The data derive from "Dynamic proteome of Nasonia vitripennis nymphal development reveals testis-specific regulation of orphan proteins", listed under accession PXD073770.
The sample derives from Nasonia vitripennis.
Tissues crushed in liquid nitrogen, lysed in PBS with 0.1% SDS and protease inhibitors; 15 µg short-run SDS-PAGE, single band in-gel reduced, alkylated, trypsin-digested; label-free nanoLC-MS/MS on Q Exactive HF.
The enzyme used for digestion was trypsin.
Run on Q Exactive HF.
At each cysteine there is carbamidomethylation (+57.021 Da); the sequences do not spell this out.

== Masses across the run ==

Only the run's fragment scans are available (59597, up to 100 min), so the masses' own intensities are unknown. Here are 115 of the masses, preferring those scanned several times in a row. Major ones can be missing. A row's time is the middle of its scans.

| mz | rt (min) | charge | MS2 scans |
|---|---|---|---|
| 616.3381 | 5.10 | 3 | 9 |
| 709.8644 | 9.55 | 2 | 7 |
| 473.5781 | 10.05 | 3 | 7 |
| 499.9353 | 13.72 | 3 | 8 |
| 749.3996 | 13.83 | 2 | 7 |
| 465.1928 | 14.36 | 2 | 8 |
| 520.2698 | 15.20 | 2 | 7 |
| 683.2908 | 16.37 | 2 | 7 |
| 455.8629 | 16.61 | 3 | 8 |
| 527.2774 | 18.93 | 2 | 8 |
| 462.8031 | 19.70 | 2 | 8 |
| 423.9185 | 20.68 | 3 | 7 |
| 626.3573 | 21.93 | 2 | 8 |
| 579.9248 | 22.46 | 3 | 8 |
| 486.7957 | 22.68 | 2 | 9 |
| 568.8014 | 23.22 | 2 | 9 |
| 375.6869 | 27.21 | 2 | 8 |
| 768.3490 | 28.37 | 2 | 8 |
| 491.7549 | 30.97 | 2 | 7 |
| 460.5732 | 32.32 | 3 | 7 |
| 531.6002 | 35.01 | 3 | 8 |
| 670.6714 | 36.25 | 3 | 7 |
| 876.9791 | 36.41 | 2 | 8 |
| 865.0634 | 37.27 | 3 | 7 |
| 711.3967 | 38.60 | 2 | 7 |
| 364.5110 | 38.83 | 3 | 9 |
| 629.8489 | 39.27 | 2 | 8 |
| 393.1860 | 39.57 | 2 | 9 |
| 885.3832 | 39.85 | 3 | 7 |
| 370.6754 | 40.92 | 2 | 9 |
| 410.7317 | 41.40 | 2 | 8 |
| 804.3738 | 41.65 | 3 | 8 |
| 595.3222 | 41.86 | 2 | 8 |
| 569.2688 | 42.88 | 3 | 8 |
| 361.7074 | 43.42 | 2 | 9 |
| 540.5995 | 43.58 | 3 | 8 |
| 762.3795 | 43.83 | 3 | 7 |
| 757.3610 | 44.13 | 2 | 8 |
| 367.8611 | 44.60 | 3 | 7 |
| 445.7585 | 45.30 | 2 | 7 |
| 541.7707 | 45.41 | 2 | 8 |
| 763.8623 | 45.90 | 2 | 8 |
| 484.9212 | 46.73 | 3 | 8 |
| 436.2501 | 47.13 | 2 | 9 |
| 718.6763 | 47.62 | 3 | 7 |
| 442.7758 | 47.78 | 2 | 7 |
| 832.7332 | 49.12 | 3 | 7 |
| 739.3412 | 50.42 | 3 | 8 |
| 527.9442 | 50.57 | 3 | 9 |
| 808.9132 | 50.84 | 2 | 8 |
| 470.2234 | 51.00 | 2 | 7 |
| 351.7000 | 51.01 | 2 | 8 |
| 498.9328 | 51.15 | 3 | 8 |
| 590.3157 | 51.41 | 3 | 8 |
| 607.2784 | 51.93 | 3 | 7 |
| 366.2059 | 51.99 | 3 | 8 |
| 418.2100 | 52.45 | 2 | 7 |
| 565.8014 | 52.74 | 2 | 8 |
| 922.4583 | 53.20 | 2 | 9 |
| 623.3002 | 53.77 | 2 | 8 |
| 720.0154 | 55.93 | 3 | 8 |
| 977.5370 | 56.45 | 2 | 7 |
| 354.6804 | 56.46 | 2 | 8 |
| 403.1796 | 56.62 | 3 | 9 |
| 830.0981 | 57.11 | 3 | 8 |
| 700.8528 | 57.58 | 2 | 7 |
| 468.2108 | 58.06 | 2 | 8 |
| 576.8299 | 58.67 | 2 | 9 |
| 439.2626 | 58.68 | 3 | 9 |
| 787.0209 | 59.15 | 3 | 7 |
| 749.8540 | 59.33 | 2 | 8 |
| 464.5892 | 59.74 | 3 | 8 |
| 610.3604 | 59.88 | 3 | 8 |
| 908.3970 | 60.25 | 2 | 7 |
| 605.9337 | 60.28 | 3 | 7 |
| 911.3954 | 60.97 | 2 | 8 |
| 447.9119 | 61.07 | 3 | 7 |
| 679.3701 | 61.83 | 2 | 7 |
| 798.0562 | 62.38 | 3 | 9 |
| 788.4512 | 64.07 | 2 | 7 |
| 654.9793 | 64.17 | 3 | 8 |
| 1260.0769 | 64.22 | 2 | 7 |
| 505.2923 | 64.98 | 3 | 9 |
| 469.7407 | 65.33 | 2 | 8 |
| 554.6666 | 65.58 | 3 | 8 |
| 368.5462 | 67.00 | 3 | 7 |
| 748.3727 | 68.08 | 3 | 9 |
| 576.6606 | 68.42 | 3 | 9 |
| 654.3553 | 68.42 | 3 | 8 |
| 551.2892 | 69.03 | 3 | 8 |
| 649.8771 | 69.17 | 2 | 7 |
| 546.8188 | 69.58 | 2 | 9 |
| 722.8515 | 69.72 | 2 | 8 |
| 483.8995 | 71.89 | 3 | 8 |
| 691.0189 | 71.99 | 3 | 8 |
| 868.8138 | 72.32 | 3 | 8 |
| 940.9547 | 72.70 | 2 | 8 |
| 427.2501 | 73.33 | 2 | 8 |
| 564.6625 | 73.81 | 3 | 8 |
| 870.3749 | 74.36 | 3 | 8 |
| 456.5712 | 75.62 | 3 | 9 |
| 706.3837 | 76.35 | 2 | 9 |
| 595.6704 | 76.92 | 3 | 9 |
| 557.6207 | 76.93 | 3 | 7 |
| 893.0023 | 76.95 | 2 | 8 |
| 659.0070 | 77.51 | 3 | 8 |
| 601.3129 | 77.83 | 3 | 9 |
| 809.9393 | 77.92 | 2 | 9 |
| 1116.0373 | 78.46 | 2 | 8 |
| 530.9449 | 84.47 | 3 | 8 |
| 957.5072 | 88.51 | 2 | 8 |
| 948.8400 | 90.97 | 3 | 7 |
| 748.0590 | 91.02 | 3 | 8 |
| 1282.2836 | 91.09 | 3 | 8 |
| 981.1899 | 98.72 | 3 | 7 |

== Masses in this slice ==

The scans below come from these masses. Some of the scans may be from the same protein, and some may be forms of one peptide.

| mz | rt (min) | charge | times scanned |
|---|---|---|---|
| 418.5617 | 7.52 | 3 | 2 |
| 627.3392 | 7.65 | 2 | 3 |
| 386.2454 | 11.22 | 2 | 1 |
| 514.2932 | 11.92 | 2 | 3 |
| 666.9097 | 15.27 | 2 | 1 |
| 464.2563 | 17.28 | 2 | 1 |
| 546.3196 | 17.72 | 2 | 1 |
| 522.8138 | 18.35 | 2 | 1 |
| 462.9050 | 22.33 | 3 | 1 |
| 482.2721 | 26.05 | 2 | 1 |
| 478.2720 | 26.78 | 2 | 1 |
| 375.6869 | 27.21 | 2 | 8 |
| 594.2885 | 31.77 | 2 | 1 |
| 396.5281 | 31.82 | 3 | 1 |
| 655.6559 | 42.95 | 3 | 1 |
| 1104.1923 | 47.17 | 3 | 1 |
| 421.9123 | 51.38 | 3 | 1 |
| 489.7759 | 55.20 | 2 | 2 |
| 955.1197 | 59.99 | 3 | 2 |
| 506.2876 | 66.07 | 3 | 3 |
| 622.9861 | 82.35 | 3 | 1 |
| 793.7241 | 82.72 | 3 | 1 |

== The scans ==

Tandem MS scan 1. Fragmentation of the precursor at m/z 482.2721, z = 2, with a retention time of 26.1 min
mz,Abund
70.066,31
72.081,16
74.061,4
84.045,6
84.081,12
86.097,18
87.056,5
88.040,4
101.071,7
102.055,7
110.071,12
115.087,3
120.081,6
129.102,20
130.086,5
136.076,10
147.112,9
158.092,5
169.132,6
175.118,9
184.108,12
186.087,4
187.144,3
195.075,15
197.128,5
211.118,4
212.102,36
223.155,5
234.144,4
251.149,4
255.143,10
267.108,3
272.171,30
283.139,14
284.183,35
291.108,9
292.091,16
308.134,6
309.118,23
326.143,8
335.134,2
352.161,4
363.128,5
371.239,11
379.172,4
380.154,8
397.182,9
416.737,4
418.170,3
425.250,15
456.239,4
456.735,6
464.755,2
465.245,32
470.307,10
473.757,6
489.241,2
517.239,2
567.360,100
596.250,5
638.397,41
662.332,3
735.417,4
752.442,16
Peak annotations:
m/z 175.12: y1 +R
m/z 272.17: y2 +P
m/z 371.24: y3 +V
m/z 470.31: y4 +V
m/z 567.36: y5 +P
m/z 284.18: y5^2+
m/z 638.40: y6 +A
m/z 752.44: y7 +N
m/z 425.25: y8^2+ +P
m/z 212.10: b2 +NP
m/z 326.14: b3 +N
m/z 397.18: b4 +A
m/z 158.09: y1-17
m/z 255.14: y2-17
m/z 735.42: y7-17
m/z 416.74: y8-17^2+
m/z 195.08: b2-17
m/z 308.13: b3-18
m/z 309.12: b3-17
m/z 379.17: b4-18
m/z 380.15: b4-17
m/z 87.06: a1
m/z 184.11: a2
m/z 473.76: prec-17^2+
m/z 169.13: internal-PV-28
m/z 186.09: internal-NA
m/z 197.13: internal-PV
m/z 283.14: internal-PNA
m/z 70.07: imm. P
m/z 72.08: imm. V
Ranked matches:
1. NPNAPVVPR | near certain
Protein: Alpha-1,4 glucan phosphorylase (100117812, A0A7M7H8P1)

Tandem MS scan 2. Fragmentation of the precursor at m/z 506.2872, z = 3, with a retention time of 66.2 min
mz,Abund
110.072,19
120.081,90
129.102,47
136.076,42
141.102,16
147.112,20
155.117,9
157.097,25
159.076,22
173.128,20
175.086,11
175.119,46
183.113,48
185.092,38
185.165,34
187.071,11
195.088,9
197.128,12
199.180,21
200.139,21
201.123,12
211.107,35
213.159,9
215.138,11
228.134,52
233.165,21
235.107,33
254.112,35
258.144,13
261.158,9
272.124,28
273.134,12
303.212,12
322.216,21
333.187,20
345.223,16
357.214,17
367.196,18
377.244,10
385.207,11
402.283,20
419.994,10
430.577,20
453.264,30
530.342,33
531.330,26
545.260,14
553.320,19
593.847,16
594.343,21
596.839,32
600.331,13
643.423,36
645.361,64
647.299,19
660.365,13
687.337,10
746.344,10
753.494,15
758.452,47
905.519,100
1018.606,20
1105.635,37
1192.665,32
Peak annotations:
m/z 175.12: y1 +R
m/z 303.21: y2 +K
m/z 402.28: y3 +V
m/z 530.34: y4 +Q
m/z 643.42: y5 +I
m/z 322.22: y5^2+
m/z 758.45: y6 +D
m/z 905.52: y7 +F
m/z 453.26: y7^2+
m/z 1018.61: y8 +I
m/z 1105.64: y9 +S
m/z 553.32: y9^2+
m/z 1192.67: y10 +S
m/z 596.84: y10^2+
m/z 645.36: y11^2+ +P
m/z 430.58: y11^3+
m/z 228.13: b2 +IN
m/z 211.11: b2-17
m/z 200.14: a2
m/z 157.10: internal-PS-28
m/z 173.13: internal-SI-28
m/z 183.11: internal-SI-18
m/z 185.09: internal-PS
m/z 201.12: internal-SI
m/z 233.17: internal-IF-28
m/z 254.11: internal-PSS-18
m/z 261.16: internal-IF
m/z 272.12: internal-PSS
m/z 385.21: internal-PSSI
m/z 647.30: internal-PSSIFD
m/z 120.08: imm. F
Ranked matches:
1. INPSSIFDIQVKR | near certain
Protein: Alpha-1,4 glucan phosphorylase (100117812, A0A7M7H8P1)

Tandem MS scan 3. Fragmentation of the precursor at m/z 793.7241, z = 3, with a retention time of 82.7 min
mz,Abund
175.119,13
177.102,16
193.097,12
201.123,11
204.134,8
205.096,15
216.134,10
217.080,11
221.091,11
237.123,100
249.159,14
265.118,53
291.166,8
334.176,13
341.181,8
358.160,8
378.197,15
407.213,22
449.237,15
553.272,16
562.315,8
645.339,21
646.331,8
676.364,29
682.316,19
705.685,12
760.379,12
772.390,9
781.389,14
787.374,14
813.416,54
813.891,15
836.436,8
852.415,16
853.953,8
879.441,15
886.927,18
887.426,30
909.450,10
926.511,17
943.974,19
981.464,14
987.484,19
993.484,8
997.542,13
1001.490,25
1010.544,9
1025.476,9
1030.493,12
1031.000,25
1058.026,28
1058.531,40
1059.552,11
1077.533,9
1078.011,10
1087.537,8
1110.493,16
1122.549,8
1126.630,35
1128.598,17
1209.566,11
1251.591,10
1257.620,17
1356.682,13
Peak annotations:
m/z 204.13: y2 +GK
m/z 291.17: y3 +S
m/z 449.24: y5 +AS
m/z 562.32: y6 +I
m/z 676.36: y7 +N
m/z 813.42: y8 +H
m/z 407.21: y8^2+
m/z 926.51: y9 +I
m/z 997.54: y10 +A
m/z 1128.60: y11 +M
m/z 1257.62: y12 +E
m/z 1356.68: y13 +V
m/z 879.44: y16^2+ +SKW
m/z 943.97: y17^2+ +E
m/z 1058.03: y19^2+ +LD
m/z 705.69: y19^3+
m/z 265.12: b2 +TY
m/z 378.20: b3 +L
m/z 1122.55: b9
m/z 1251.59: b10 +E
m/z 852.42: b14^2+
m/z 1001.49: b17^2+ +NIA
m/z 553.27: b9-17^2+
m/z 237.12: a2
m/z 216.13: internal-SK
m/z 217.08: internal-ES
m/z 358.16: internal-LDE
m/z 1058.53: y19^2+ iso1
Ranked matches:
1. TYLDESKWVEMAIHNIASSGK | near certain
Protein: Alpha-1,4 glucan phosphorylase (100117812, A0A7M7H8P1)

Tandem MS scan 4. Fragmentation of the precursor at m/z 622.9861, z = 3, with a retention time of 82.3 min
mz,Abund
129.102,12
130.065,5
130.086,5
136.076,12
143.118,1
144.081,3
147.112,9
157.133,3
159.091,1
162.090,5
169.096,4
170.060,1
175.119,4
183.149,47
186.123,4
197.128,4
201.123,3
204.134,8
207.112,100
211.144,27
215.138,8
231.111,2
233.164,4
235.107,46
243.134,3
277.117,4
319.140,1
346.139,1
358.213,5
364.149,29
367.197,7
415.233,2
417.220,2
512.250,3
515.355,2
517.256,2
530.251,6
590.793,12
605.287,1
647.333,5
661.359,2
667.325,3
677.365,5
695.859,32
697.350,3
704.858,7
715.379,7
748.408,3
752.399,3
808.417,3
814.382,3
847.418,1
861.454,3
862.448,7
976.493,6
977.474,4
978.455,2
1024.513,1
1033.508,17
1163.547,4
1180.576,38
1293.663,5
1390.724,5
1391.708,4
Peak annotations:
m/z 147.11: y1 +K
m/z 1293.66: y10
m/z 647.33: y10^2+
m/z 1390.72: y11 +P
m/z 695.86: y11^2+
m/z 752.40: y12^2+ +I
m/z 364.15: b3 +TDF
m/z 129.10: y1-18
m/z 130.09: y1-17
m/z 346.14: b3-18
m/z 136.08: imm. Y
Ranked matches:
1. TDFIPVEFYDVRHTK | very likely
Protein: Myotubularin-related protein 13 (A0A7M7GB50)

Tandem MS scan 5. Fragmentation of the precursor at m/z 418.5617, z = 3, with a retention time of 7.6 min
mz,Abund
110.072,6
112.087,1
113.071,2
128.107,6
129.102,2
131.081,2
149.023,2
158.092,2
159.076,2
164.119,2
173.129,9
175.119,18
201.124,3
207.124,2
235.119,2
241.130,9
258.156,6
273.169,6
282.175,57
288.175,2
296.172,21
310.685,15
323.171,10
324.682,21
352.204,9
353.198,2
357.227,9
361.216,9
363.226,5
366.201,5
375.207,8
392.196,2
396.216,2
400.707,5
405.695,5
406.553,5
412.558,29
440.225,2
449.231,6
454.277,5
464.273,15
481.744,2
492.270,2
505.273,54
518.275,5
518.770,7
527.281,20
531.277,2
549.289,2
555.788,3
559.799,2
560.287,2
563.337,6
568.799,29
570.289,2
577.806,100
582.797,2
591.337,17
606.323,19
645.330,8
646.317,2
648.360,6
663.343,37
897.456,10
Peak annotations:
m/z 175.12: y1 +R
m/z 361.22: y3 +SV
m/z 505.27: y5 +SG
m/z 606.32: y6 +T
m/z 663.34: y7 +G
m/z 400.71: y8^2+ +H
m/z 897.46: y9 +P
m/z 449.23: y9^2+
m/z 527.28: y10^2+ +R
m/z 577.81: y11^2+ +T
m/z 201.12: b2 +VT
m/z 357.23: b3 +R
m/z 454.28: b4 +P
m/z 591.34: b5 +H
m/z 296.17: b5^2+
m/z 648.36: b6 +G
m/z 324.68: b6^2+
m/z 375.21: b7^2+ +T
m/z 158.09: y1-17
m/z 645.33: y7-18
m/z 646.32: y7-17
m/z 323.17: y7-18^2+
m/z 440.23: y9-18^2+
m/z 518.28: y10-18^2+
m/z 518.77: y10-17^2+
m/z 568.80: y11-18^2+
m/z 366.20: b7-18^2+
m/z 481.74: b10-18^2+
m/z 531.28: b11-18^2+
m/z 173.13: a2
m/z 412.56: prec-18^3+
m/z 131.08: internal-GT-28
m/z 159.08: internal-GT
m/z 207.12: internal-PH-28
m/z 235.12: internal-PH
m/z 258.16: internal-TR
m/z 492.27: internal-TRPH
m/z 110.07: imm. H
m/z 112.09: imm. R-17
Ranked matches:
1. VTRPHGTSGSVR | near certain
Protein: Large ribosomal subunit protein eL33 (A0A7M7QF19)

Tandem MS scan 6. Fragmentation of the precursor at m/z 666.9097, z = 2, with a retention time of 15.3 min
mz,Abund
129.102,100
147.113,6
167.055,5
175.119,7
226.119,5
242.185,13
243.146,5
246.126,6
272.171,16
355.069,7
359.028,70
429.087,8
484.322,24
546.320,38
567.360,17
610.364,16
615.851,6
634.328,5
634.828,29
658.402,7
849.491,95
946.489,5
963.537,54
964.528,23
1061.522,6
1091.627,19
Against scan 1, the neutral mass is about 369.28 Da heavier. Recurring here: scan 1's y1, y2 and y5.
Peak annotations:
m/z 175.12: y1 +R
m/z 272.17: y2 +P
m/z 567.36: y5 +PVV
m/z 849.49: y8 +PNA
m/z 963.54: y9 +N
m/z 1091.63: y10 +K
m/z 546.32: y10^2+
m/z 610.36: y11^2+ +K
m/z 242.19: b2 +IK
m/z 484.32: b4 +KN
m/z 658.40: prec-17^2+
m/z 243.15: internal-KN
Ranked matches:
1. IKKNPNAPVVPR | near certain
Protein: Alpha-1,4 glucan phosphorylase (100117812, A0A7M7H8P1)

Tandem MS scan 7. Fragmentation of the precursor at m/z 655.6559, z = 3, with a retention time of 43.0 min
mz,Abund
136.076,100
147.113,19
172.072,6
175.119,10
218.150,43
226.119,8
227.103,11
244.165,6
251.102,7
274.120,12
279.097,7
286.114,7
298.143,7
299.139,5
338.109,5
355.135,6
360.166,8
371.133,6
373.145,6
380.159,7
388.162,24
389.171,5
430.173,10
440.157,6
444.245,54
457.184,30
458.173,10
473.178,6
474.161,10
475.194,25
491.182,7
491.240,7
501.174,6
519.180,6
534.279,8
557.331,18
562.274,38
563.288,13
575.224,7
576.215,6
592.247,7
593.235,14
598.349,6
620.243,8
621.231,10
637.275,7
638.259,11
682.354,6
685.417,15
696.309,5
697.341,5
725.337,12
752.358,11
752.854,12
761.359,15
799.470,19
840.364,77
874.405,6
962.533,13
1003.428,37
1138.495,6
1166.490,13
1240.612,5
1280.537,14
Peak annotations:
m/z 147.11: y1 +K
m/z 218.15: y2 +A
m/z 444.25: y4 +PE
m/z 557.33: y5 +L
m/z 685.42: y6 +K
m/z 799.47: y7 +N
m/z 962.53: y8 +Y
m/z 1240.61: y10 +DY
m/z 491.24: b4
m/z 562.27: b5 +A
m/z 725.34: b6 +Y
m/z 840.36: b7 +D
m/z 1003.43: b8 +Y
m/z 1166.49: b9 +Y
m/z 1280.54: b10 +N
m/z 761.36: b12^2+ +KL
m/z 874.41: b14^2+ +PE
m/z 360.17: b3-17
m/z 696.31: b11-17^2+
m/z 752.36: b12-18^2+
m/z 752.85: b12-17^2+
m/z 534.28: a5
m/z 697.34: a6
m/z 1138.50: a9
m/z 227.10: internal-PE
m/z 251.10: internal-YD-28
m/z 279.10: internal-YD
m/z 136.08: imm. Y
Ranked matches:
1. RGYNAYDYYNKLPEAK | near certain
Protein: Alpha-1,4 glucan phosphorylase (100117812, A0A7M7H8P1)

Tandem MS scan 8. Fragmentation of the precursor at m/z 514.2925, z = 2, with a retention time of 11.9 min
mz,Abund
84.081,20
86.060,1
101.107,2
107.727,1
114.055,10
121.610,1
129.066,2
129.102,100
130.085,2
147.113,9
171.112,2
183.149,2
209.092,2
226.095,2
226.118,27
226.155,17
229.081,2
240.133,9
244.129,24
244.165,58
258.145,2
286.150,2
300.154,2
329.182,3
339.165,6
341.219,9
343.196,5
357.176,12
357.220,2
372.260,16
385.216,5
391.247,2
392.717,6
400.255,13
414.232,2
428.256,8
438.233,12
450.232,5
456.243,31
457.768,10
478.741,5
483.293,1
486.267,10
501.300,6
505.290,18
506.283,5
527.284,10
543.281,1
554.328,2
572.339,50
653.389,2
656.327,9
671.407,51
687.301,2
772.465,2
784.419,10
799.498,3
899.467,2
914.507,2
Peak annotations:
m/z 147.11: y1 +K
m/z 244.17: y2 +P
m/z 372.26: y3 +K
m/z 501.30: y4 +E
m/z 572.34: y5 +A
m/z 671.41: y6 +V
m/z 799.50: y7 +K
m/z 400.26: y7^2+
m/z 457.77: y8^2+ +D
m/z 114.06: b1 +[Acetyl]-A
m/z 229.08: b2 +D
m/z 357.18: b3 +K
m/z 456.24: b4 +V
m/z 527.28: b5 +A
m/z 656.33: b6 +E
m/z 784.42: b7 +K
m/z 392.72: b7^2+
m/z 129.10: y1-18
m/z 130.09: y1-17
m/z 226.16: y2-18
m/z 483.29: y4-18
m/z 554.33: y5-18
m/z 653.39: y6-18
m/z 391.25: y7-18^2+
m/z 339.17: b3-18
m/z 438.23: b4-18
m/z 86.06: a1
m/z 329.18: a3
m/z 505.29: prec-18^2+
m/z 171.11: internal-VA
m/z 240.13: internal-EK-18
m/z 244.13: internal-DK
m/z 258.15: internal-EK
m/z 300.15: internal-VAE
m/z 343.20: internal-DKV
m/z 414.23: internal-DKVA
m/z 84.08: imm. K-17
m/z 101.11: imm. K
Ranked matches:
1. [Acetyl]-ADKVAEKPK | near certain
Protein: Large ribosomal subunit protein eL33 (A0A7M7QF19)

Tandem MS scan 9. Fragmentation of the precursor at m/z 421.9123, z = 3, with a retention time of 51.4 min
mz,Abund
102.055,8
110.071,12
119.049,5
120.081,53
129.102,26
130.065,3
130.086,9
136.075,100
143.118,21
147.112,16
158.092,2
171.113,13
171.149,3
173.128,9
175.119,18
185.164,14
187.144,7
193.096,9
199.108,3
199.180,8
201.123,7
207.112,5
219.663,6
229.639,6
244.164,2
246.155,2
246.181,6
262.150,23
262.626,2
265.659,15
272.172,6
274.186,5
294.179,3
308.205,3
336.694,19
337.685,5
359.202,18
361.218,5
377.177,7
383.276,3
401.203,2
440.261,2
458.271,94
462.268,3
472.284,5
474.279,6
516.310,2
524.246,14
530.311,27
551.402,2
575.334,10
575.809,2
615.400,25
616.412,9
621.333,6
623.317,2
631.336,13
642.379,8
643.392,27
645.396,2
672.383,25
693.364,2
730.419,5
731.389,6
Peak annotations:
m/z 274.19: y2 +RV
m/z 361.22: y3 +S
m/z 458.27: y4 +P
m/z 229.64: y4^2+
m/z 621.33: y5 +Y
m/z 383.28: b3 +IRI
m/z 530.31: b4 +M[Oxidation]
m/z 265.66: b4^2+
m/z 643.39: b5 +L
m/z 440.26: y4-18
m/z 359.20: y6-17^2+
m/z 615.40: a5
m/z 136.08: imm. Y
Ranked matches:
1. IRIM[Oxidation]LYPSRV | near certain
Protein: Large ribosomal subunit protein eL33 (A0A7M7QF19)
Another precursor seems to contribute: KLTVAEVFDSR, 3+, precursor 422.23. Ions: y1 175.12, y2 262.15, y3 377.18, y4 524.25, y5 623.32, b6 642.38

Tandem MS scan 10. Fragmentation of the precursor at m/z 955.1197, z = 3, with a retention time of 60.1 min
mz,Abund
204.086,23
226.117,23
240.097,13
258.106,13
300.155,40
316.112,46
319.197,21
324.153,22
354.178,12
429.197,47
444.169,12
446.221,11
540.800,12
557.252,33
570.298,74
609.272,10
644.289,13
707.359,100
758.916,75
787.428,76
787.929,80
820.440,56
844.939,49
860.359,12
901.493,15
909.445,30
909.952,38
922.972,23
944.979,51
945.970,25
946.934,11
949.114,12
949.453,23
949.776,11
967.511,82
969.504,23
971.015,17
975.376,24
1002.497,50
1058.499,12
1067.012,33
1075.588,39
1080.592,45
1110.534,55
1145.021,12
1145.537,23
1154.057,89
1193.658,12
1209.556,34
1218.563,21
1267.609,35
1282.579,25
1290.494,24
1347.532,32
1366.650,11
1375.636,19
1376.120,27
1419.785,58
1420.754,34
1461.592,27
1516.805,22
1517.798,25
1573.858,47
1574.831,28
Peak annotations:
m/z 319.20: y3 +TAK
m/z 570.30: y6 +GGH
m/z 707.36: y7 +H
m/z 354.18: y7^2+
m/z 820.44: y8 +I
m/z 967.51: y9 +F
m/z 1080.59: y10 +L
m/z 540.80: y10^2+
m/z 1193.66: y11 +L
m/z 1419.79: y13 +PE
m/z 1516.81: y14 +P
m/z 758.92: y14^2+
m/z 1573.86: y15 +G
m/z 787.43: y15^2+
m/z 844.94: y16^2+ +D
m/z 909.45: y17^2+ +E
m/z 944.98: y18^2+ +A
m/z 1002.50: y19^2+ +D
m/z 1067.01: y20^2+ +E
m/z 1110.53: y21^2+ +S
m/z 1154.06: y22^2+ +S
m/z 1282.58: y24^2+ +EQ
m/z 1375.64: y26^2+ +GE
m/z 300.16: b3 +IGE
m/z 429.20: b4 +E
m/z 557.25: b5 +Q
m/z 644.29: b6 +S
m/z 860.36: b8 +SE
m/z 975.38: b9 +D
m/z 1290.49: b12 +AED
m/z 1347.53: b13 +G
m/z 1058.50: y20-17^2+
m/z 1145.02: y22-18^2+
m/z 1145.54: y22-17^2+
m/z 1209.56: y23-17^2+
m/z 949.11: prec-18^3+
m/z 949.45: prec-17^3+
m/z 240.10: internal-EQ-18
m/z 258.11: internal-EQ
m/z 316.11: internal-GEE
m/z 324.15: internal-PPE
m/z 444.17: internal-GEEQ
m/z 787.93: y15^2+ iso1
m/z 909.95: y17^2+ iso1
m/z 1517.80: y14 iso1
Ranked matches:
1. IGEEQSSEDAEDGPPELLFIHGGHTAK | near certain
Protein: Histone-binding protein RBBP4-like N-terminal domain-containing protein (100116553, A0A7M7G3P1)

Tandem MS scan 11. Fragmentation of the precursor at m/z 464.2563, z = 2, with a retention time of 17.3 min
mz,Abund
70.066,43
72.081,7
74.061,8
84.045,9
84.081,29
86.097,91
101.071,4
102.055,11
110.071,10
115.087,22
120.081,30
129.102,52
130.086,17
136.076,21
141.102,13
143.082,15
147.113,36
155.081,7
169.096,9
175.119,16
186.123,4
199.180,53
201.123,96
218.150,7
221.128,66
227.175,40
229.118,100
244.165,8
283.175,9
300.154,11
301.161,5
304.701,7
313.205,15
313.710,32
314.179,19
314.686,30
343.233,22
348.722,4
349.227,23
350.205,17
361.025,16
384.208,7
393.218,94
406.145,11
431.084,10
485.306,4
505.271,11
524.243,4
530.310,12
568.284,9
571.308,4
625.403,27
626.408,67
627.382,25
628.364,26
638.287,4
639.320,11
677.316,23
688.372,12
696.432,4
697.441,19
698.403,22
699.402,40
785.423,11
Peak annotations:
m/z 147.11: y1 +K
m/z 218.15: y2 +A
m/z 688.37: y6
m/z 785.42: y7 +P
m/z 393.22: y7^2+
m/z 143.08: b2 +AA
m/z 129.10: y1-18
m/z 130.09: y1-17
m/z 201.12: y2-17
m/z 115.09: a2
m/z 568.28: internal-PGYHL
m/z 639.32: internal-PGYHLA
m/z 70.07: imm. P
m/z 84.08: imm. K-17
m/z 86.10: imm. L/I
m/z 110.07: imm. H
m/z 136.08: imm. Y
Ranked matches:
1. AAPGYHLAK | very likely
Protein: Alpha-1,4 glucan phosphorylase (100117812, A0A7M7H8P1)

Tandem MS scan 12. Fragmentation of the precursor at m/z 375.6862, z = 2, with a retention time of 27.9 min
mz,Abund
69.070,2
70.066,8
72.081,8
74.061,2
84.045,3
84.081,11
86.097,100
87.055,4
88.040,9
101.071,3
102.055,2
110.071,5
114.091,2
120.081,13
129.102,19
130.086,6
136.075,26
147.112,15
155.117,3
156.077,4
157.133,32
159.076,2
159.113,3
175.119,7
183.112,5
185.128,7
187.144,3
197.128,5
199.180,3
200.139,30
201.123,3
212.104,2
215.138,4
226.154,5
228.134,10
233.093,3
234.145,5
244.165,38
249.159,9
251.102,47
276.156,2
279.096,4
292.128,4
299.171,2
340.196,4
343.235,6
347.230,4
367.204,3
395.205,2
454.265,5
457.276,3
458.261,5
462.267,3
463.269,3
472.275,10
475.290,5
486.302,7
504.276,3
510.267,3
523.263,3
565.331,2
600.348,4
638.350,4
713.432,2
Peak annotations: -
Ranked matches: unknown

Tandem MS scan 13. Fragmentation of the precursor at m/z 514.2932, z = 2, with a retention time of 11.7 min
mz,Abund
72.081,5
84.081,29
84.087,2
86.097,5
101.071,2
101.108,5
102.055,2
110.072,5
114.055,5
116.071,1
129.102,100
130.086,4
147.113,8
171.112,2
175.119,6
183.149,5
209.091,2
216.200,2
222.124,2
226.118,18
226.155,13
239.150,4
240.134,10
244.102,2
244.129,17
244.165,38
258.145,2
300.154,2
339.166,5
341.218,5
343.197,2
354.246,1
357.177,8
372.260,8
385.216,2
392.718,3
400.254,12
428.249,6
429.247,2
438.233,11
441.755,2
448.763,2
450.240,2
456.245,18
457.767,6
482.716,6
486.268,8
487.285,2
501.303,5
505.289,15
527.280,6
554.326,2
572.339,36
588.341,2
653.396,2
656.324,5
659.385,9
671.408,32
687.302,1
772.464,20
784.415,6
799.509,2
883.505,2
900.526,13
The same precursor as scan 8 and at about the same time. The peaks in common include that scan's y2, y3, y4, y5, y6, y7, y7^2+ and y8^2+.
Peak annotations:
m/z 147.11: y1 +K
m/z 244.17: y2 +P
m/z 372.26: y3 +K
m/z 501.30: y4 +E
m/z 572.34: y5 +A
m/z 671.41: y6 +V
m/z 799.51: y7 +K
m/z 400.25: y7^2+
m/z 457.77: y8^2+ +D
m/z 114.06: b1 +[Acetyl]-A
m/z 357.18: b3 +DK
m/z 456.25: b4 +V
m/z 527.28: b5 +A
m/z 656.32: b6 +E
m/z 784.42: b7 +K
m/z 392.72: b7^2+
m/z 129.10: y1-18
m/z 130.09: y1-17
m/z 226.16: y2-18
m/z 554.33: y5-18
m/z 653.40: y6-18
m/z 448.76: y8-18^2+
m/z 339.17: b3-18
m/z 438.23: b4-18
m/z 428.25: a4
m/z 505.29: prec-18^2+
m/z 171.11: internal-VA
m/z 240.13: internal-EK-18
m/z 244.13: internal-DK
m/z 258.15: internal-EK
m/z 300.15: internal-VAE
m/z 343.20: internal-DKV
m/z 72.08: imm. V
m/z 84.08: imm. K-17
m/z 101.11: imm. K
m/z 102.06: imm. E
Ranked matches:
1. [Acetyl]-ADKVAEKPK | near certain
Protein: Large ribosomal subunit protein eL33 (A0A7M7QF19)

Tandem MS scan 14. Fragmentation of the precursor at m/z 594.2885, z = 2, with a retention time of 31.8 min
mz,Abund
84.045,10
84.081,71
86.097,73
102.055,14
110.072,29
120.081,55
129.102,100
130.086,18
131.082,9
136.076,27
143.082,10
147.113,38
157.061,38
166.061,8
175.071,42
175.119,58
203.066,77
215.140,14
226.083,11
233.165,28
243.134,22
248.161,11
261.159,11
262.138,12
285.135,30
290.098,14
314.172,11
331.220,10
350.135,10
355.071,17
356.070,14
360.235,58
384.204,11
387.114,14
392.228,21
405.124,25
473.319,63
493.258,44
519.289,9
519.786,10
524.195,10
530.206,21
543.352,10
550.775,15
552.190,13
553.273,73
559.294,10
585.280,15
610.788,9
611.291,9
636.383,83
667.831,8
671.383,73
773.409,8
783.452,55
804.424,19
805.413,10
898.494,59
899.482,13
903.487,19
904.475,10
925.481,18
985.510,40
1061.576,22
Peak annotations:
m/z 175.12: y1 +R
m/z 360.24: y3 +GK
m/z 473.32: y4 +I
m/z 636.38: y5 +Y
m/z 783.45: y6 +F
m/z 392.23: y6^2+
m/z 985.51: y8 +SD
m/z 493.26: y8^2+
m/z 550.78: y9^2+ +D
m/z 203.07: b2 +SD
m/z 290.10: b3 +S
m/z 405.12: b4 +D
m/z 552.19: b5 +F
m/z 387.11: b4-18
m/z 175.07: a2
m/z 524.20: a5
m/z 585.28: prec-18^2+
m/z 350.14: internal-SDF
m/z 84.08: imm. K-17
m/z 86.10: imm. L/I
m/z 120.08: imm. F
m/z 136.08: imm. Y
Ranked matches:
1. SDSDFYIGKR | near certain
Protein: Large ribosomal subunit protein eL33 (A0A7M7QF19)

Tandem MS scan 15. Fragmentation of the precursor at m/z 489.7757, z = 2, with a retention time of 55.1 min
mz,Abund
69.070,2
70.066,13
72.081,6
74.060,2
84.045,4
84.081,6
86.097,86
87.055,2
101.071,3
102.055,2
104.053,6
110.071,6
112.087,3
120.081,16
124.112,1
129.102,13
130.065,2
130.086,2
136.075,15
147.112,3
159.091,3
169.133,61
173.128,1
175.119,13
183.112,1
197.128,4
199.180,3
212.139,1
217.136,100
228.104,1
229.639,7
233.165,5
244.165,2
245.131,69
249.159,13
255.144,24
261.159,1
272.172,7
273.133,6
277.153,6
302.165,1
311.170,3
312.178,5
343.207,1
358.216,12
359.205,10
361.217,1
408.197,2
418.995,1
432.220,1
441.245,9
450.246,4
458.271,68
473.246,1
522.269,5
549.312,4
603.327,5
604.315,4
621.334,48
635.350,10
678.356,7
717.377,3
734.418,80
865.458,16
Against scan 9, the neutral mass is about 285.18 Da lighter. Shared peaks include scan 9's y3, y4, y4^2+ and y5. Moved by the same mass: scan 9's b4 to 245.13 (b2 here), b5 to 358.22 (b3 here).
Peak annotations:
m/z 361.22: y3 +SRV
m/z 458.27: y4 +P
m/z 229.64: y4^2+
m/z 621.33: y5 +Y
m/z 311.17: y5^2+
m/z 734.42: y6 +L
m/z 865.46: y7 +M
m/z 245.13: b2 +IM
m/z 358.22: b3 +L
m/z 343.21: y3-18
m/z 441.25: y4-17
m/z 603.33: y5-18
m/z 302.17: y5-18^2+
m/z 217.14: a2
m/z 249.16: internal-LY-28
m/z 277.15: internal-LY
m/z 408.20: internal-MLY
m/z 70.07: imm. P
m/z 72.08: imm. V
m/z 86.10: imm. L/I
m/z 104.05: imm. M
m/z 112.09: imm. R-17
m/z 136.08: imm. Y
Ranked matches:
1. IMLYPSRV | near certain
Protein: Large ribosomal subunit protein eL33 (A0A7M7QF19)

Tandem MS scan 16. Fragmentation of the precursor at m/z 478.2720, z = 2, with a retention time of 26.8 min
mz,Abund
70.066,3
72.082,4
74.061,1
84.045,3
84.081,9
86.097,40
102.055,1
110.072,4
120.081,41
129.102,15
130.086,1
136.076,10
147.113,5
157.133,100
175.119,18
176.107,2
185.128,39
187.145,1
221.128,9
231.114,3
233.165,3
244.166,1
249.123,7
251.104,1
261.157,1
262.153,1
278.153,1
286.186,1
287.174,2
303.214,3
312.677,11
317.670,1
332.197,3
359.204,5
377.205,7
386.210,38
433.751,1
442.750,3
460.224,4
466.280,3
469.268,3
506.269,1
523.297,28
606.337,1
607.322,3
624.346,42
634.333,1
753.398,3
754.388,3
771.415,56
Peak annotations:
m/z 175.12: y1 +R
m/z 303.21: y2 +K
m/z 466.28: y3 +Y
m/z 523.30: y4 +G
m/z 262.15: y4^2+
m/z 624.35: y5 +T
m/z 312.68: y5^2+
m/z 771.42: y6 +F
m/z 386.21: y6^2+
m/z 442.75: y7^2+ +I
m/z 185.13: b2 +AI
m/z 332.20: b3 +F
m/z 286.19: y2-17
m/z 506.27: y4-17
m/z 606.34: y5-18
m/z 607.32: y5-17
m/z 753.40: y6-18
m/z 754.39: y6-17
m/z 377.21: y6-18^2+
m/z 433.75: y7-18^2+
m/z 157.13: a2
m/z 469.27: prec-18^2+
m/z 221.13: internal-FT-28
m/z 231.11: internal-FT-18
m/z 233.17: internal-IF-28
m/z 249.12: internal-FT
m/z 261.16: internal-IF
m/z 74.06: imm. T
m/z 84.08: imm. K-17
m/z 86.10: imm. L/I
m/z 120.08: imm. F
m/z 136.08: imm. Y
Ranked matches:
1. AIFTGYKR | near certain
Protein: Large ribosomal subunit protein eL33 (A0A7M7QF19)

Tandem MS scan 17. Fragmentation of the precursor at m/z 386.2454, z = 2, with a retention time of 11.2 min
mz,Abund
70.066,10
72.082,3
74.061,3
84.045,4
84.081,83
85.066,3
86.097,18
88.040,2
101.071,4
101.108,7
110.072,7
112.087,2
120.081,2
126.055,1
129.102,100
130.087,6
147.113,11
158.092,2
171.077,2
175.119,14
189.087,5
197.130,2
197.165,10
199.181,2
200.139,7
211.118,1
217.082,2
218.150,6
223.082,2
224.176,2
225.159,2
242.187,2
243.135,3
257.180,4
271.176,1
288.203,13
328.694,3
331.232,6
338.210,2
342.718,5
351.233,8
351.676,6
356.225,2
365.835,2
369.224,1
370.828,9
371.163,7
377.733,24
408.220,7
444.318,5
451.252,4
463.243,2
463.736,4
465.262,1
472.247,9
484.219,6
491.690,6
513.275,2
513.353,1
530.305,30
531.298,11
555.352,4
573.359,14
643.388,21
Peak annotations:
m/z 175.12: y1 +R
m/z 530.31: y5
m/z 643.39: y6 +L
m/z 242.19: b2 +KL
m/z 356.23: b3 +N
m/z 158.09: y1-17
m/z 513.28: y5-17
m/z 224.18: b2-18
m/z 225.16: b2-17
m/z 101.11: a1
m/z 377.73: prec-17^2+
m/z 72.08: imm. V
m/z 84.08: imm. K-17
m/z 86.10: imm. L/I
m/z 112.09: imm. R-17
Ranked matches:
1. KLNAVAR | very likely
Protein: Ubiquitin carboxyl-terminal hydrolase MINDY (100117171, A0A7M7H715)

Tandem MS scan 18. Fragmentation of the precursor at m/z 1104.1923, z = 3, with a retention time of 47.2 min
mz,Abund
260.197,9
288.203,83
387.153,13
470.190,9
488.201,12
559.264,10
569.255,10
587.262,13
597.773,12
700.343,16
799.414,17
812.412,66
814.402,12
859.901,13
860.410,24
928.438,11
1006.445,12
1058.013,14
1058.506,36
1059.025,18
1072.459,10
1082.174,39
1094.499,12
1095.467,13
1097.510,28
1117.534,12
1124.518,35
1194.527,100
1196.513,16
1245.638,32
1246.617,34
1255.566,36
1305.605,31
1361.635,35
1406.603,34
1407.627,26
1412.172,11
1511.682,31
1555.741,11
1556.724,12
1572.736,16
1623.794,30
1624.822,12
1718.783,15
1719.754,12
Peak annotations:
m/z 288.20: y2 +LR
m/z 1194.53: y10
m/z 597.77: y10^2+
m/z 1406.60: y12 +PD
m/z 1718.78: y15 +PSK
m/z 859.90: y15^2+
m/z 928.44: y16^2+ +H
m/z 1124.52: y19^2+ +YTK
m/z 1255.57: y21^2+ +FD
m/z 1361.64: y23^2+ +LV
m/z 1555.74: y27^2+
m/z 488.20: b5
m/z 587.26: b6 +V
m/z 700.34: b7 +L
m/z 799.41: b8 +V
m/z 1058.01: b19^2+
m/z 470.19: b5-18
m/z 569.26: b6-18
m/z 1572.74: b14-18
m/z 1097.51: prec-18^3+
m/z 860.41: y15^2+ iso1
m/z 1058.51: b19^2+ iso1
Ranked matches:
1. TPSSDVLVFDYTKHPSKPDPNGECHPDLR picked at isotope +2 | very likely
Protein: Histone-binding protein RBBP4-like N-terminal domain-containing protein (100116553, A0A7M7G3P1)

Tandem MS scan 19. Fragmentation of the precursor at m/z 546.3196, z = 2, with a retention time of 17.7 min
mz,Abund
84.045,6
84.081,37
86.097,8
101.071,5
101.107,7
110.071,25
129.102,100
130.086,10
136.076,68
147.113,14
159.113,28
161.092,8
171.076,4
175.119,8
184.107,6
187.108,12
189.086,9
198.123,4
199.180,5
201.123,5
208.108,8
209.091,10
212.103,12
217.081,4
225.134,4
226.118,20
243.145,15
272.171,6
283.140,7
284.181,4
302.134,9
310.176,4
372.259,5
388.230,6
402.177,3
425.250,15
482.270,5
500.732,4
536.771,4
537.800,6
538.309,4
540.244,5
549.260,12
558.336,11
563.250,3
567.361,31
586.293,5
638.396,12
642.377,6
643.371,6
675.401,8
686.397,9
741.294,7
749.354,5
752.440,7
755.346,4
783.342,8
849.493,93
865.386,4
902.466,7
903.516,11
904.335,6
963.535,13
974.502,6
Compared with scan 1, the neutral mass is about 128.10 Da heavier. Shared peaks include that scan's y1, y2, y5, y5^2+, y6, y7 and y8^2+.
Peak annotations:
m/z 175.12: y1 +R
m/z 272.17: y2 +P
m/z 567.36: y5 +PVV
m/z 284.18: y5^2+
m/z 638.40: y6 +A
m/z 752.44: y7 +N
m/z 849.49: y8 +P
m/z 425.25: y8^2+
m/z 963.54: y9 +N
m/z 482.27: y9^2+
m/z 243.15: b2 +KN
m/z 225.13: b2-18
m/z 226.12: b2-17
m/z 101.11: a1
m/z 537.80: prec-17^2+
m/z 283.14: internal-PNA
m/z 84.08: imm. K-17
Ranked matches:
1. KNPNAPVVPR | near certain
Protein: Alpha-1,4 glucan phosphorylase (100117812, A0A7M7H8P1)

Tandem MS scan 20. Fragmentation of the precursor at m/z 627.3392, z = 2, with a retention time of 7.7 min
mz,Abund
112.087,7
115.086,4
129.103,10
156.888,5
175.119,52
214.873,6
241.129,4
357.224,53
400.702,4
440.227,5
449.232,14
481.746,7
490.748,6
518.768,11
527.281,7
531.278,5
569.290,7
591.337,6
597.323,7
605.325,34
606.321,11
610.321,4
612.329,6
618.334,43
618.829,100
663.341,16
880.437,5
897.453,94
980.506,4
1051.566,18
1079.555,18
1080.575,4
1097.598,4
The same neutral mass as scan 5, at another charge and at about the same time. The peaks in common include that scan's b5, y1, y6, y7, y8^2+, y9, y9^2+ and y10^2+.
Peak annotations:
m/z 175.12: y1 +R
m/z 606.32: y6
m/z 663.34: y7 +G
m/z 400.70: y8^2+ +H
m/z 897.45: y9 +P
m/z 449.23: y9^2+
m/z 527.28: y10^2+ +R
m/z 357.22: b3 +VTR
m/z 591.34: b5 +PH
m/z 490.75: b10^2+
m/z 1079.56: b11 +V
m/z 440.23: y9-18^2+
m/z 518.77: y10-17^2+
m/z 569.29: y11-17^2+
m/z 481.75: b10-18^2+
m/z 531.28: b11-18^2+
m/z 1051.57: a11
m/z 618.33: prec-18^2+
m/z 618.83: prec-17^2+
m/z 112.09: imm. R-17
Ranked matches:
1. VTRPHGTSGSVR | near certain
Protein: Large ribosomal subunit protein eL33 (A0A7M7QF19)

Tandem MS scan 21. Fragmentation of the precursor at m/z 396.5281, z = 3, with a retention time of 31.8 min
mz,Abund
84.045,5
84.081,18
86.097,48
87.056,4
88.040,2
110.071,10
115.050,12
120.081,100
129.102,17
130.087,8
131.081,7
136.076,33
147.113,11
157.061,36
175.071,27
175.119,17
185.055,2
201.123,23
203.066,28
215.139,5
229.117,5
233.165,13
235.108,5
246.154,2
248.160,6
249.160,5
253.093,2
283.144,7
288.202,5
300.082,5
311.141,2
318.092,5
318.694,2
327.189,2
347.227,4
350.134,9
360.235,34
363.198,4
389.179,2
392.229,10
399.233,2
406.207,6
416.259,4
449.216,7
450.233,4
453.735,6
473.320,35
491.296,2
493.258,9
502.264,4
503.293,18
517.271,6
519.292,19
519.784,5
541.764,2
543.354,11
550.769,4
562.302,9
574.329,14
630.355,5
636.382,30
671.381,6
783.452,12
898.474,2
The same neutral mass as scan 14, at another charge and at about the same time. Recurring here: scan 14's y1, y3, y4, y5, y6, y6^2+, y8^2+ and y9^2+.
Peak annotations:
m/z 175.12: y1 +R
m/z 360.24: y3 +GK
m/z 473.32: y4 +I
m/z 636.38: y5 +Y
m/z 318.69: y5^2+
m/z 783.45: y6 +F
m/z 392.23: y6^2+
m/z 898.47: y7 +D
m/z 493.26: y8^2+ +S
m/z 550.77: y9^2+ +D
m/z 203.07: b2 +SD
m/z 541.76: y9-18^2+
m/z 185.06: b2-18
m/z 175.07: a2
m/z 283.14: internal-FY-28
m/z 300.08: internal-DSD-18
m/z 311.14: internal-FY
m/z 318.09: internal-DSD
m/z 350.13: internal-SDF
m/z 84.08: imm. K-17
m/z 86.10: imm. L/I
m/z 88.04: imm. D
m/z 120.08: imm. F
m/z 136.08: imm. Y
Ranked matches:
1. SDSDFYIGKR | near certain
Protein: Large ribosomal subunit protein eL33 (A0A7M7QF19)

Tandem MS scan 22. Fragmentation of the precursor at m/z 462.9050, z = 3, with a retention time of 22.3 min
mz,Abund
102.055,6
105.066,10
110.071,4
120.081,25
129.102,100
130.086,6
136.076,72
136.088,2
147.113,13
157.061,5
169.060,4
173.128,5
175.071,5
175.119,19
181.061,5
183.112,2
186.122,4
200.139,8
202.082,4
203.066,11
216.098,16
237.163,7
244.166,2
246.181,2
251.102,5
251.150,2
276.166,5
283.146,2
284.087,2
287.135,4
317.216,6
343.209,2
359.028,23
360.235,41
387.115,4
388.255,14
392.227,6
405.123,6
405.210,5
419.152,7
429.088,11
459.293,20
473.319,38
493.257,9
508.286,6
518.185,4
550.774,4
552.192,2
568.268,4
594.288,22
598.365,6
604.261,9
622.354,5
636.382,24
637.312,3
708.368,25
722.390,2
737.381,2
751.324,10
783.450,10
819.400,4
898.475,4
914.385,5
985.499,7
Relative to scan 21, this peptide measures about 199.13 Da heavier. Shared peaks include scan 21's y3, y4, y5, y6, y6^2+, y7, y8^2+ and y9^2+.
Peak annotations:
m/z 175.12: y1 +R
m/z 360.24: y3 +GK
m/z 473.32: y4 +I
m/z 237.16: y4^2+
m/z 636.38: y5 +Y
m/z 783.45: y6 +F
m/z 392.23: y6^2+
m/z 898.48: y7 +D
m/z 985.50: y8 +S
m/z 493.26: y8^2+
m/z 550.77: y9^2+ +D
m/z 594.29: y10^2+ +S
m/z 200.14: b2 +AK
m/z 604.26: b6
m/z 751.32: b7 +F
m/z 914.39: b8 +Y
m/z 343.21: y3-17
m/z 183.11: b2-17
m/z 175.07: internal-SD-28
m/z 186.12: internal-GK
m/z 203.07: internal-SD
m/z 405.12: internal-SDSD
m/z 120.08: imm. F
m/z 136.08: imm. Y
Ranked matches:
1. AKSDSDFYIGKR | near certain
Protein: Large ribosomal subunit protein eL33 (A0A7M7QF19)
Another precursor seems to contribute: EGDYAAAVK, 2+, precursor 462.23. Ions: y1 147.11, y2 246.18, y3 317.22, y4 388.26, y5 459.29, y6 622.35, y7 737.38

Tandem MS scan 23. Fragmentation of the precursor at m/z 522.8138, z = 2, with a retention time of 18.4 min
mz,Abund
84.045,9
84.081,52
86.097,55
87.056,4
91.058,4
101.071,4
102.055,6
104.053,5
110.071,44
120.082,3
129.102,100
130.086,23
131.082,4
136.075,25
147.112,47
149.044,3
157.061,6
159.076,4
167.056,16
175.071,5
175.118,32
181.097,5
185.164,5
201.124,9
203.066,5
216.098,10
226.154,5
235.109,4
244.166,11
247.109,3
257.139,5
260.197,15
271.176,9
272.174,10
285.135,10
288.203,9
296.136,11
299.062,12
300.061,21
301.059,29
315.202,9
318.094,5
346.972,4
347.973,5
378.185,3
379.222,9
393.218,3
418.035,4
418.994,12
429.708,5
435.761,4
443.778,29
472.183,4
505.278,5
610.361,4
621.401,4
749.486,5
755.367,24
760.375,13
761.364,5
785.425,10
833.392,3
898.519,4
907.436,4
Peak annotations:
m/z 147.11: y1 +K
m/z 260.20: y2 +I
m/z 621.40: y5 +TFI
m/z 749.49: y6 +K
m/z 443.78: y7^2+ +H
m/z 159.08: b2 +SA
m/z 296.14: b3 +H
m/z 785.43: b7
m/z 393.22: b7^2+
m/z 898.52: b8 +I
m/z 129.10: y1-18
m/z 130.09: y1-17
m/z 131.08: a2
m/z 84.08: imm. K-17
m/z 86.10: imm. L/I
m/z 110.07: imm. H
m/z 120.08: imm. F
Ranked matches:
1. SAHKTFIIK | very likely
Protein: Large ribosomal subunit protein eL39 (100118188, A0A7M6W8A8)

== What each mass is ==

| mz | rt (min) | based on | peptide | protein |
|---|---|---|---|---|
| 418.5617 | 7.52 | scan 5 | VTRPHGTSGSVR | Large ribosomal subunit protein eL33 (A0A7M7QF19) |
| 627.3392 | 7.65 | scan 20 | VTRPHGTSGSVR | Large ribosomal subunit protein eL33 (A0A7M7QF19) |
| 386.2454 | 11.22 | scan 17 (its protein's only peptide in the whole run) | KLNAVAR | Ubiquitin carboxyl-terminal hydrolase MINDY (A0A7M7H715) (rests on one peptide) |
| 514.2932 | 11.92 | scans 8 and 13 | [Acetyl]-ADKVAEKPK | Large ribosomal subunit protein eL33 (A0A7M7QF19) |
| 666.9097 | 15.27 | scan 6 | IKKNPNAPVVPR | Alpha-1,4 glucan phosphorylase (A0A7M7H8P1) |
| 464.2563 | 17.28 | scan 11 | AAPGYHLAK | Alpha-1,4 glucan phosphorylase (A0A7M7H8P1) |
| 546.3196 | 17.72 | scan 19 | KNPNAPVVPR | Alpha-1,4 glucan phosphorylase (A0A7M7H8P1) |
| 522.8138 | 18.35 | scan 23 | SAHKTFIIK | Large ribosomal subunit protein eL39 (A0A7M6W8A8) |
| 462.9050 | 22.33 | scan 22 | AKSDSDFYIGKR | Large ribosomal subunit protein eL33 (A0A7M7QF19) |
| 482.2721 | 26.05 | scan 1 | NPNAPVVPR | Alpha-1,4 glucan phosphorylase (A0A7M7H8P1) |
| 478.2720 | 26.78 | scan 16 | AIFTGYKR | Large ribosomal subunit protein eL33 (A0A7M7QF19) |
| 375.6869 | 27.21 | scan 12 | no label | - |
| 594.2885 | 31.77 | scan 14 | SDSDFYIGKR | Large ribosomal subunit protein eL33 (A0A7M7QF19) |
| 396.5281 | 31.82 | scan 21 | SDSDFYIGKR | Large ribosomal subunit protein eL33 (A0A7M7QF19) |
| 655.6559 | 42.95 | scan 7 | RGYNAYDYYNKLPEAK | Alpha-1,4 glucan phosphorylase (A0A7M7H8P1) |
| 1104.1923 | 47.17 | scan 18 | TPSSDVLVFDYTKHPSKPDPNGECHPDLR picked at isotope +2 | Histone-binding protein RBBP4-like N-terminal domain-containing protein (A0A7M7G3P1) |
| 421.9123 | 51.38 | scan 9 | IRIM[Oxidation]LYPSRV | Large ribosomal subunit protein eL33 (A0A7M7QF19) |
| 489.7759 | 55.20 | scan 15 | IMLYPSRV | Large ribosomal subunit protein eL33 (A0A7M7QF19) |
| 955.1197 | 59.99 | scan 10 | IGEEQSSEDAEDGPPELLFIHGGHTAK | Histone-binding protein RBBP4-like N-terminal domain-containing protein (A0A7M7G3P1) |
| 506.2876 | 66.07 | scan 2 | INPSSIFDIQVKR | Alpha-1,4 glucan phosphorylase (A0A7M7H8P1) |
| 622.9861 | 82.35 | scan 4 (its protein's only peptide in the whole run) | TDFIPVEFYDVRHTK | Myotubularin-related protein 13 (A0A7M7GB50) (rests on one peptide) |
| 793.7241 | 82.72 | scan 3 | TYLDESKWVEMAIHNIASSGK | Alpha-1,4 glucan phosphorylase (A0A7M7H8P1) |

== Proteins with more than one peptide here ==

- Scans 1, 2, 3, 6, 7, 11 and 19: 7 peptides of Alpha-1,4 glucan phosphorylase (100117812, A0A7M7H8P1). These scans cover residues 558-570, 591-602, 610-618, 725-740 and 791-811 of its 844 residues.
- Scans 5, 8, 9, 13, 14, 15, 16, 20, 21 and 22: 7 peptides of Large ribosomal subunit protein eL33 (A0A7M7QF19). These scans cover residues 2-10, 41-48, 67-78, 108-119 and 135-144 of its 144 residues.
- Scans 10 and 18: 2 peptides of Histone-binding protein RBBP4-like N-terminal domain-containing protein (100116553, A0A7M7G3P1). These scans cover residues 149-177 and 355-381 of its 431 residues.